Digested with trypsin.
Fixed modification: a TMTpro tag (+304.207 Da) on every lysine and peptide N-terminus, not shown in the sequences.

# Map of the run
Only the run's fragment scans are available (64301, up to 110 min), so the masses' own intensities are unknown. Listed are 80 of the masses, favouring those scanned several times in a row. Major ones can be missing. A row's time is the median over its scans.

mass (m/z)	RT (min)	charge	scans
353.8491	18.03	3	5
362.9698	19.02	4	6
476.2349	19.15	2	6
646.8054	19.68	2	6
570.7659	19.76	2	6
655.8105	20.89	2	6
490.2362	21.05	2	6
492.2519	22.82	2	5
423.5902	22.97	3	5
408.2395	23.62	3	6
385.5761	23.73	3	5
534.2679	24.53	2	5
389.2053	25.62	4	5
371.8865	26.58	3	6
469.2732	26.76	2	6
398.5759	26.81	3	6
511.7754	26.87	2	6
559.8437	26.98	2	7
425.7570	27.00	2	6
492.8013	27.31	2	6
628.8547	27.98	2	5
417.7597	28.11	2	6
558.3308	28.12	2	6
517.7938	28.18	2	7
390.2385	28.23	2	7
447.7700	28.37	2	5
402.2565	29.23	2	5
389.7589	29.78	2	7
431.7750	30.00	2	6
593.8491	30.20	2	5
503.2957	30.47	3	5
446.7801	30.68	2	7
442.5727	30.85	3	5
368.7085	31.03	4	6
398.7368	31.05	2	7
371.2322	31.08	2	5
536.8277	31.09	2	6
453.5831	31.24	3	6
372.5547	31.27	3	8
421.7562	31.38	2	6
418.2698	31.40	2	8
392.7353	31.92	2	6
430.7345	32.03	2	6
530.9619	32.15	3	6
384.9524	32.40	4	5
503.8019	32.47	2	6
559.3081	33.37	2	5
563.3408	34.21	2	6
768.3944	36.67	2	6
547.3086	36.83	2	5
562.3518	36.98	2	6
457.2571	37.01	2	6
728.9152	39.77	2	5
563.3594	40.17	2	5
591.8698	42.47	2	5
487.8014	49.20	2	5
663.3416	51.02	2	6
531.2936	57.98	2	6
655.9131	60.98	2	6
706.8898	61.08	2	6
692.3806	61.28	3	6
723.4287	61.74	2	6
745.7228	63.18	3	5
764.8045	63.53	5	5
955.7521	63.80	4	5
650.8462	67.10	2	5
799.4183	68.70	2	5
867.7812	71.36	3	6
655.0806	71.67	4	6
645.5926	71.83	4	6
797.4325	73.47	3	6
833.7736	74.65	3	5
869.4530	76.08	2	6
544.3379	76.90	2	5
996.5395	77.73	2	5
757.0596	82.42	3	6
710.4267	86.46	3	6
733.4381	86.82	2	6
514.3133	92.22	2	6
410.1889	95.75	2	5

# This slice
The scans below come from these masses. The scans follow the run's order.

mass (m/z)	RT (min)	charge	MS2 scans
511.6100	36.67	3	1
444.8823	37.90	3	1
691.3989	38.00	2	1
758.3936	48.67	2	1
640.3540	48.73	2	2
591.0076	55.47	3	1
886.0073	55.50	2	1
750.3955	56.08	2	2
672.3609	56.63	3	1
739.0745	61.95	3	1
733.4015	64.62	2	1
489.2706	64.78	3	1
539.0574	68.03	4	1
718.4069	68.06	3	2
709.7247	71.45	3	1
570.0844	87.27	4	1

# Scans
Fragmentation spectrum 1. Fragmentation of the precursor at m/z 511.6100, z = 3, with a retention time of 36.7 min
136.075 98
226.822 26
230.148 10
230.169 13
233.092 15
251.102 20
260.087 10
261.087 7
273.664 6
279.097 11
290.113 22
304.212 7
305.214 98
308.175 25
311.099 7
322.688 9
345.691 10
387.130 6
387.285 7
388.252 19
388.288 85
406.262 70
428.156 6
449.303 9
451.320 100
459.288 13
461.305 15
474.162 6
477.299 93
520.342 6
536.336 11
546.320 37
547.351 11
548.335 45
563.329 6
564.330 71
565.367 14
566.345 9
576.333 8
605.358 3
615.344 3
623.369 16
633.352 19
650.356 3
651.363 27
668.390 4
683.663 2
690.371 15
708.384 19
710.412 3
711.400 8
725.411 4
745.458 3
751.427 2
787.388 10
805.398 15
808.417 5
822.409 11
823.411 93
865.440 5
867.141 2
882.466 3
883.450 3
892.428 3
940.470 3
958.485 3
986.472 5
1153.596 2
Top hit: none found

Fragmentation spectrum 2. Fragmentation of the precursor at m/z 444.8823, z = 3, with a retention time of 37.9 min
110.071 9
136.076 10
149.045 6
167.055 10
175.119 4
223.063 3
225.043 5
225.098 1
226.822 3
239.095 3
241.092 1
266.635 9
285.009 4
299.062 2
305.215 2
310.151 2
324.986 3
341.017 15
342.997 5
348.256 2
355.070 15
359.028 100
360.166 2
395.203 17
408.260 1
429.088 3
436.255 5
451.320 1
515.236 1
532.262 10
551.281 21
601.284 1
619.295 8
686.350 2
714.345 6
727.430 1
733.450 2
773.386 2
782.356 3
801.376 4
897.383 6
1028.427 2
Top hit: MDYSHGYR (near certain)
Annotated peaks:
  551.281 b2
  395.203 y3
  532.262 y4
  136.076 immonium Y
  110.071 immonium H
  266.635 y4++
  619.295 y5
  897.383 y7
  714.345 b3
  436.255 b1
  175.119 y1
  801.376 b4
  782.356 y6
  305.215 cleaved tag
  310.151 y5++
  686.350 a3
  773.386 a4
  601.284 y5-H2O
  515.236 y4-NH3
  408.260 a1

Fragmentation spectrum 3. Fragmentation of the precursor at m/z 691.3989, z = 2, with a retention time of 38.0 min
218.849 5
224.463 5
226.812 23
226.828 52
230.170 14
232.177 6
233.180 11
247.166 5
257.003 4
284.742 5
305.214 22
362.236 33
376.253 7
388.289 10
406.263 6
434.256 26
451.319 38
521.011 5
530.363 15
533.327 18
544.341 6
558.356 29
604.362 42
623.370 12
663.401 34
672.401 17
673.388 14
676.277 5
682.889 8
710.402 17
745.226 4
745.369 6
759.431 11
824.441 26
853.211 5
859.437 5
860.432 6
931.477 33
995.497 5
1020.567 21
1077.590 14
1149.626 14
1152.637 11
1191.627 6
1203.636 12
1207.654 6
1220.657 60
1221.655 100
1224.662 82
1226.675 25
Top hit: GPVNSGDK (near certain)
Annotated peaks:
  451.319 y1
  362.236 b1
  931.477 b7
  558.356 b3
  824.441 y5
  305.214 cleaved tag
  1020.567 y7
  672.401 b4
  710.402 y4
  530.363 a3
  623.370 y3
  759.431 b5
  682.889 precursor-NH3++

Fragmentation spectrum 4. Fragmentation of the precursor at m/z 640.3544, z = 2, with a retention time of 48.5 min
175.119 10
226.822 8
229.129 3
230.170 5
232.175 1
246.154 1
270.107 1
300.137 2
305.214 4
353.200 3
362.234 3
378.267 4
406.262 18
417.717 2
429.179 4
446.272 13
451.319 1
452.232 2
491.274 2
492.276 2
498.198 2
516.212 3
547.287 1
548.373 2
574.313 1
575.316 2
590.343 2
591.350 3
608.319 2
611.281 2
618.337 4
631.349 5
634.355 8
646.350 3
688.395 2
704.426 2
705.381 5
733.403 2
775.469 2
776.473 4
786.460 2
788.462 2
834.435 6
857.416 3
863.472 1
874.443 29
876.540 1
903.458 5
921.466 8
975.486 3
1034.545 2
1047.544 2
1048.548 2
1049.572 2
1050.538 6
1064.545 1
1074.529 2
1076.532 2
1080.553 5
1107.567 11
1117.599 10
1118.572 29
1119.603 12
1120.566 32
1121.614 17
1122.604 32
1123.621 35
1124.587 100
Top hit: TPMAESIAR (near certain)
Annotated peaks:
  874.443 y8
  406.262 b1
  446.272 y4
  175.119 y1
  921.466 b6
  634.355 b3
  834.435 b5
  631.349 precursor-H2O++
  903.458 b6-H2O
  429.179 internal PMAE
  305.214 cleaved tag
  378.267 a1
  229.129 y2-NH3
  857.416 y8-NH3
  516.212 internal PMAES
  646.350 y6
  575.316 y5
  300.137 internal PMA
  1034.545 b7
  246.154 y2

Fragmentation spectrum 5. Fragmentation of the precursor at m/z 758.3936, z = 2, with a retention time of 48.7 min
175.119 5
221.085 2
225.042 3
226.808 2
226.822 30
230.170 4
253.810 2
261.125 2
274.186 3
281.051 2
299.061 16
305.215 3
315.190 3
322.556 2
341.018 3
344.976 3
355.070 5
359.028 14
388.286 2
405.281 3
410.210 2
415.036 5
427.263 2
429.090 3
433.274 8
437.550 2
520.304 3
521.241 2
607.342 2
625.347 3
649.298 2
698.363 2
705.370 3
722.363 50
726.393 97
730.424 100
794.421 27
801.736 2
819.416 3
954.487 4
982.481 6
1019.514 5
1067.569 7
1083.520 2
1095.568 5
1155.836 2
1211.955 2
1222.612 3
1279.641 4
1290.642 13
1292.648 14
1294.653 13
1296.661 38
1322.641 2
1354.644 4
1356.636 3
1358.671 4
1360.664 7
Top hit: QSSDPYIM[Oxidation]VR (near certain)
Annotated peaks:
  730.424 y6-CH4SO
  726.393 precursor-CH4SO++
  722.363 b4
  794.421 y6
  433.274 b1
  1067.569 a7
  982.481 b6
  1095.568 b7
  1019.514 y9-CH4SO
  175.119 y1
  954.487 a6
  405.281 a1
  305.215 cleaved tag
  274.186 y2
  819.416 b5
  520.304 b2
  521.241 internal PYIM[Oxidation]
  607.342 b3
  1083.520 y9

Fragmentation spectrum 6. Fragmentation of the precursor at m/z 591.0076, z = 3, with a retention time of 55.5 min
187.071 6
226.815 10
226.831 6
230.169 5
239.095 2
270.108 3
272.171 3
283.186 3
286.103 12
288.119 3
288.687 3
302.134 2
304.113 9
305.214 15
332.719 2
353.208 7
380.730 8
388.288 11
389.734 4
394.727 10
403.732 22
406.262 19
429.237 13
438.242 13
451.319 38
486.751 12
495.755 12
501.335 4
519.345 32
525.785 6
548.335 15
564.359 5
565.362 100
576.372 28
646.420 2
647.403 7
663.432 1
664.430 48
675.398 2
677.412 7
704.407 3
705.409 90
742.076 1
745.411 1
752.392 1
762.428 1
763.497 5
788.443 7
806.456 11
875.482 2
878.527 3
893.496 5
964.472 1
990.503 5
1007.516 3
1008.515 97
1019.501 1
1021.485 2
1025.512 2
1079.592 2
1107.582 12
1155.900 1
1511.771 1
Top hit: TLGETSDVVNK (near certain)
Annotated peaks:
  565.362 y2
  1008.515 b7
  705.409 b4
  664.430 y3
  451.319 y1
  519.345 b2
  576.372 b3
  406.262 b1
  305.214 cleaved tag
  548.335 y2-NH3
  286.103 internal TSD-H2O
  1107.582 b8
  806.456 b5
  304.113 internal TSD
  647.403 y3-NH3
  677.412 a4
  788.443 b5-H2O
  187.071 internal GE
  893.496 b6
  990.503 b7-H2O
  763.497 y4
  501.335 b2-H2O
  270.108 internal GET-H2O
  878.527 y5
  283.186 y2++
  288.119 internal GET
  332.719 y3++
  302.134 internal SDV
  875.482 b6-H2O
  646.420 y3-H2O
  1079.592 a8

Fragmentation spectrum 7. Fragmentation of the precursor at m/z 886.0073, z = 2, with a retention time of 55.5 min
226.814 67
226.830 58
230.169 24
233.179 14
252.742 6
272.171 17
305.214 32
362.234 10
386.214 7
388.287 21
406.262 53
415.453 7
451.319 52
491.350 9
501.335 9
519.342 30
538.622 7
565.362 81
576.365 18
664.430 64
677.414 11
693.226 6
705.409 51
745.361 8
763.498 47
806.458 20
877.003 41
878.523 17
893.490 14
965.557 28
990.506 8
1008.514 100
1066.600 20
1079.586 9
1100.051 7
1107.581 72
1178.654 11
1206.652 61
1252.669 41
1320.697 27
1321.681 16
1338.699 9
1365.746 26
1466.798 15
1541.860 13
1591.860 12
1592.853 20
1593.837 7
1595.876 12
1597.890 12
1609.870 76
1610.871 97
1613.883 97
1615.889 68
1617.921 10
Same neutral mass as scan 6, in a different charge state and at about the same time. The peaks in common include scan 6's b6, b7, b8, y1, y2, y3, y4 and y5.
Top hit: TLGETSDVVNK (near certain)
Annotated peaks:
  1008.514 b7
  565.362 y2
  1107.581 b8
  664.430 y3
  1206.652 b9
  406.262 b1
  451.319 y1
  705.409 b4
  763.498 y4
  877.003 precursor-H2O++
  1252.669 y9
  305.214 cleaved tag
  519.342 b2
  965.557 y6
  1320.697 b10
  1365.746 y10
  1066.600 y7
  806.458 b5
  576.365 b3
  878.523 y5
  893.490 b6
  1178.654 a9
  677.414 a4
  1079.586 a8
  491.350 a2
  501.335 b2-H2O
  990.506 b7-H2O

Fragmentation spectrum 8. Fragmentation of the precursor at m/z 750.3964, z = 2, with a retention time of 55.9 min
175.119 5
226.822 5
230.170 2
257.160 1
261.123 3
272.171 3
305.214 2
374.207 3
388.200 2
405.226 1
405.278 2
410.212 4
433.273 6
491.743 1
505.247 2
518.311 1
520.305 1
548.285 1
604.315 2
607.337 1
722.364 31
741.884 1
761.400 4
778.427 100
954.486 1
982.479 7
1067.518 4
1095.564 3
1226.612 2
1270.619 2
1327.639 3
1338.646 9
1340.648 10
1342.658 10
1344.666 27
Against scan 5, this peptide measures about 15.99 Da lighter. Shared peaks include that scan's b1, b2, b3, b4, b6, b7 and y1. Shifted by that mass: scan 5's y6 to 778.427, y9 to 1067.518.
Top hit: QSSDPYIMVR (near certain)
Annotated peaks:
  778.427 y6
  722.364 b4
  982.479 b6
  433.273 b1
  175.119 y1
  1067.518 y9
  761.400 y6-NH3
  374.207 internal PYI
  1095.564 b7
  261.123 internal PY
  505.247 internal PYIM
  405.278 a1
  604.315 internal PYIMV
  305.214 cleaved tag
  1226.612 b8
  388.200 y3-NH3
  954.486 a6
  520.305 b2
  405.226 y3
  607.337 b3
  518.311 y4
  257.160 y2-NH3
  741.884 precursor-NH3++

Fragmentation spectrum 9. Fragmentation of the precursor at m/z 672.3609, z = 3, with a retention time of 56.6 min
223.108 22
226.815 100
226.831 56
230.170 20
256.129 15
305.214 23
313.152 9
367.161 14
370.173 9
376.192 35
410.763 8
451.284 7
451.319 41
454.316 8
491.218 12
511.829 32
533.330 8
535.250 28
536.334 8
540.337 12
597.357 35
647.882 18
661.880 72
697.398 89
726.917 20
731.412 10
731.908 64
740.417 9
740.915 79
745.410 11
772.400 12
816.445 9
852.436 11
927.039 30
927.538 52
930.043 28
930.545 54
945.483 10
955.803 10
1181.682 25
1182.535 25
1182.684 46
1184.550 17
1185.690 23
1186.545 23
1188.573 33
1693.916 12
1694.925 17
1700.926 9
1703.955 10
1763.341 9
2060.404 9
Top hit: GKIDGNEASPASGGF (near certain)
Annotated peaks:
  697.398 b8++
  740.915 b9++
  661.880 b7++
  731.908 b9-H2O++
  597.357 b6++
  511.829 b4++
  535.250 y6
  305.214 cleaved tag
  223.108 y2
  256.129 internal ASP
  367.161 y4
  540.337 b5++
  313.152 internal PASG
  370.173 internal PASGG
  816.445 b11-NH3++
  454.316 b3++

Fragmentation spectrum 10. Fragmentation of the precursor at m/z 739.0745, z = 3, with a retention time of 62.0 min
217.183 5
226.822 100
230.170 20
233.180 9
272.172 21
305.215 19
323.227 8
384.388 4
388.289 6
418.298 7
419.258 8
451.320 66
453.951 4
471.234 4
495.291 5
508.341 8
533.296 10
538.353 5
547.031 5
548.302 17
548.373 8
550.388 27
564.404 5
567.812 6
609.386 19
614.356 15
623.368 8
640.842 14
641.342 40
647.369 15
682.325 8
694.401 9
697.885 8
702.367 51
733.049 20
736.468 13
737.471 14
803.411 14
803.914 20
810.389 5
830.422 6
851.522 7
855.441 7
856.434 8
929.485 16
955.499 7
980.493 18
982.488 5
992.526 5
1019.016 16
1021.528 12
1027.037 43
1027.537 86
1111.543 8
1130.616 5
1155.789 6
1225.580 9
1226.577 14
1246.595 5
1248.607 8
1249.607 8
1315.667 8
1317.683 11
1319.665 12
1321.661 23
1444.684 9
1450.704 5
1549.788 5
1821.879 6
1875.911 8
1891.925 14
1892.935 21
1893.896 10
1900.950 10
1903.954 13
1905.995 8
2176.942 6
Top hit: no peptide assigned

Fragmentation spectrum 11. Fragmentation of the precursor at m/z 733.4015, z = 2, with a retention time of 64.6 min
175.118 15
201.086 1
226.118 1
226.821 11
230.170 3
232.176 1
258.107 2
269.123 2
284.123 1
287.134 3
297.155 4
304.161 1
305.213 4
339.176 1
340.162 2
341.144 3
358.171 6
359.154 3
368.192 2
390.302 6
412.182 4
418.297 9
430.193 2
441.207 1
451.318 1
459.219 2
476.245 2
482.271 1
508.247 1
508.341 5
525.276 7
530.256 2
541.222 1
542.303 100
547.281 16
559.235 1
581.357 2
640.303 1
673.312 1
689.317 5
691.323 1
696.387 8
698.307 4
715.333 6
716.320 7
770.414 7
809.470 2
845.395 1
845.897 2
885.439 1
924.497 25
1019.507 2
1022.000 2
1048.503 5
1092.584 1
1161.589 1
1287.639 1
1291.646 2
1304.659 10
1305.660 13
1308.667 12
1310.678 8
Top hit: IYDLDPAQAR (near certain)
Annotated peaks:
  542.303 y5
  924.497 b5
  175.118 y1
  418.297 b1
  696.387 b3
  770.414 y7
  525.276 y5-NH3
  390.302 a1
  1048.503 y9
  412.182 internal DPAQ
  297.155 internal PAQ
  305.213 cleaved tag
  581.357 b2
  809.470 b4
  368.192 internal PAQA
  640.303 y6-NH3
  1092.584 b7
  885.439 y8
  284.123 internal DPA

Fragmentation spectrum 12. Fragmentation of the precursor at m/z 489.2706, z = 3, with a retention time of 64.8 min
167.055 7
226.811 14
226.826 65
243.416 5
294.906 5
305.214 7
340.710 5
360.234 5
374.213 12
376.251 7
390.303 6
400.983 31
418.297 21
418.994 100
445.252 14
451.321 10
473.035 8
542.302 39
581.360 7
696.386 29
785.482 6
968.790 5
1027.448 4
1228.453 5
The same neutral mass as scan 11, in a different charge state and at about the same time. The peaks in common include scan 11's b1, b2, b3 and y5.
Top hit: IYDLDPAQAR (near certain)
Annotated peaks:
  542.302 y5
  696.386 b3
  418.297 b1
  445.252 y4
  374.213 y3
  581.360 b2
  305.214 cleaved tag
  390.303 a1

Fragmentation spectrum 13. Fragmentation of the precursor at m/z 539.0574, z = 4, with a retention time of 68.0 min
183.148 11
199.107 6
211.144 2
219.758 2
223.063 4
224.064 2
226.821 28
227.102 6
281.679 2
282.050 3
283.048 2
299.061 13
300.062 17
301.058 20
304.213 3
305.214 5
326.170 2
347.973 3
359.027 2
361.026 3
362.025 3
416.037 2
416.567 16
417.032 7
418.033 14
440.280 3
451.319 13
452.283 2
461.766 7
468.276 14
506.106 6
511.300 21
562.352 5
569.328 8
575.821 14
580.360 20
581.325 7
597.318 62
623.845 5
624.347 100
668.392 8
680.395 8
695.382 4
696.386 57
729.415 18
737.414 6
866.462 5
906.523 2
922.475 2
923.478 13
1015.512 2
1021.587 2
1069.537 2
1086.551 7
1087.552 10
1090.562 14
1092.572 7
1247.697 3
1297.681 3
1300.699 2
Top hit: YEVPLPEVGEEKR (near certain)
Annotated peaks:
  624.347 y8++
  597.318 b2
  696.386 b3
  511.300 y6++
  729.415 y10++
  416.567 y8+++
  575.821 y7++
  468.276 b1
  183.148 internal PL-CO
  668.392 a3
  569.328 a2
  461.766 y5++
  227.102 internal PE
  199.107 internal PE-CO
  562.352 internal EK
  305.214 cleaved tag
  1247.697 y8
  440.280 a1
  304.213 y2++
  326.170 internal EVP
  906.523 b5
  1021.587 y6
  211.144 internal PL

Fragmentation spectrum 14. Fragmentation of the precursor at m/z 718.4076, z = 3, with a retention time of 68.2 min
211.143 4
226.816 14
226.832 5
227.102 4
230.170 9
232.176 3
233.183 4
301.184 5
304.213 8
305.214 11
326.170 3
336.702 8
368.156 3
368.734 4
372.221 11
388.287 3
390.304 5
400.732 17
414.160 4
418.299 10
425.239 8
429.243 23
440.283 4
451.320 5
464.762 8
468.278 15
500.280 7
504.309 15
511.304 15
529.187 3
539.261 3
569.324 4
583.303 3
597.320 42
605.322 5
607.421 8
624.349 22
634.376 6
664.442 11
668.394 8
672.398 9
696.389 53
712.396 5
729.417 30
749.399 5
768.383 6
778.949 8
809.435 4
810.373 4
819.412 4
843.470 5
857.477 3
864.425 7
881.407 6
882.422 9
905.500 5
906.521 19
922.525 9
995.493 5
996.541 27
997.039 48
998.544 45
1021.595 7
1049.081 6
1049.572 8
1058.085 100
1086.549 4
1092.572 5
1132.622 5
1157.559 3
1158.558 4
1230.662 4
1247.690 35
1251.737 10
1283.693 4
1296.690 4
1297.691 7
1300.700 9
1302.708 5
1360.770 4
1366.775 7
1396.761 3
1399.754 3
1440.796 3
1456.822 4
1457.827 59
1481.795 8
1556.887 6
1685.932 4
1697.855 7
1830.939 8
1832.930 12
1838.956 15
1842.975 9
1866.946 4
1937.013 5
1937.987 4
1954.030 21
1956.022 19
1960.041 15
Same neutral mass as scan 13, at another charge and at about the same time. Shared peaks include scan 13's b3, b5, y2++, y6, y6++, y8, y8++ and y10++.
Top hit: YEVPLPEVGEEKR (near certain)
Annotated peaks:
  1457.827 y10
  696.389 b3
  597.320 b2
  1247.690 y8
  729.417 y10++
  624.349 y8++
  906.521 b5
  511.304 y6++
  468.278 b1
  305.214 cleaved tag
  922.525 y5
  304.213 y2++
  778.949 y11++
  668.394 a3
  607.421 y2
  1021.595 y6
  1556.887 y11
  843.470 y12++
  1132.622 b7
  905.500 y5-NH3
  712.396 precursor-H2O+++
  1685.932 y12
  1230.662 y8-NH3
  440.283 a1
  1360.770 y9
  368.734 y3++
  569.324 a2
  1440.796 y10-NH3
  326.170 internal EVP
  1399.754 b10-H2O

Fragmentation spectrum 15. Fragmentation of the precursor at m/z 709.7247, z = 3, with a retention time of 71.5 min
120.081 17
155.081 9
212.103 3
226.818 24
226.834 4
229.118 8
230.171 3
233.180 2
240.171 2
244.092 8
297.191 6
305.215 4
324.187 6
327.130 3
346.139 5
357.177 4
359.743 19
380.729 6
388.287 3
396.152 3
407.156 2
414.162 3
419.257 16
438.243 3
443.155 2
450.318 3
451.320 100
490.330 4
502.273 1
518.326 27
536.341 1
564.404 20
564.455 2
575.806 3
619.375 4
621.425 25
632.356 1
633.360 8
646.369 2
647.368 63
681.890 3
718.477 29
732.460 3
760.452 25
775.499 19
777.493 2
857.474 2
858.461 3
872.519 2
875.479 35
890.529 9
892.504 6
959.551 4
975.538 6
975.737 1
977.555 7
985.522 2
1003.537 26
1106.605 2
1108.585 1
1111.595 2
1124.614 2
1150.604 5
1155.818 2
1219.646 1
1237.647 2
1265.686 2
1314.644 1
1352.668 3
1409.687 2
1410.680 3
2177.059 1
Top hit: NVELDQFSDGPGIK (near certain)
Annotated peaks:
  451.320 y1
  647.368 b3
  875.479 b5
  718.477 y4
  518.326 b2
  1003.537 b6
  621.425 y3
  760.452 b4
  564.404 y2
  359.743 y4++
  775.499 y5
  120.081 immonium F
  419.257 b1
  155.081 internal GP
  890.529 y6
  244.092 internal DQ
  229.118 internal VE
  977.555 y7
  975.538 a6
  1150.604 b7
  619.375 a3
  357.177 internal LDQ
  305.215 cleaved tag
  490.330 a2
  959.551 y7-H2O
  1352.668 b9
  1410.680 b10 isotope
  327.130 internal DGPG
  212.103 internal GPG
  732.460 a4
  1237.647 b8
  1409.687 b10
  985.522 b6-H2O
  407.156 internal FSDG
  857.474 b5-H2O
  872.519 y6-H2O

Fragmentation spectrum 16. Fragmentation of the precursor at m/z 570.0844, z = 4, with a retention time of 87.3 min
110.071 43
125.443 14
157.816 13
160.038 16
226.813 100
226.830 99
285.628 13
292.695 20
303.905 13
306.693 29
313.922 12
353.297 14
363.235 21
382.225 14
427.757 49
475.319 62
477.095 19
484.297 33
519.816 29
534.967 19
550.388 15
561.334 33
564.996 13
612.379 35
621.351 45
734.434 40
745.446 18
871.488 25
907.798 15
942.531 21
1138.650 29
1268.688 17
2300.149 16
Top hit: LGHIELATPVAHIWFLR (near certain)
Annotated peaks:
  475.319 b2
  427.757 b5++
  621.351 y4
  110.071 immonium H
  734.434 y5
  612.379 b3
  484.297 b6++
  561.334 b8-H2O++
  306.693 b3++
  1138.650 y9
  519.816 b7++
  871.488 y6
  942.531 y7
  363.235 b4++

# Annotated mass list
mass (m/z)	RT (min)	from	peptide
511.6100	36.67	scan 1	unassigned
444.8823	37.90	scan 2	MDYSHGYR
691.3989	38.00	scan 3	GPVNSGDK
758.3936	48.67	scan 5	QSSDPYIM[Oxidation]VR
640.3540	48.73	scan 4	TPMAESIAR
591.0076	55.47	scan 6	TLGETSDVVNK
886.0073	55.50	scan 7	TLGETSDVVNK
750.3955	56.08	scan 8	QSSDPYIMVR
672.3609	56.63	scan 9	GKIDGNEASPASGGF
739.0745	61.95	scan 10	unassigned
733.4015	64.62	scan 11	IYDLDPAQAR
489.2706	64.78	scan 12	IYDLDPAQAR
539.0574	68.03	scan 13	YEVPLPEVGEEKR
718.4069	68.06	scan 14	YEVPLPEVGEEKR
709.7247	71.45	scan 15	NVELDQFSDGPGIK
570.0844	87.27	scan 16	LGHIELATPVAHIWFLR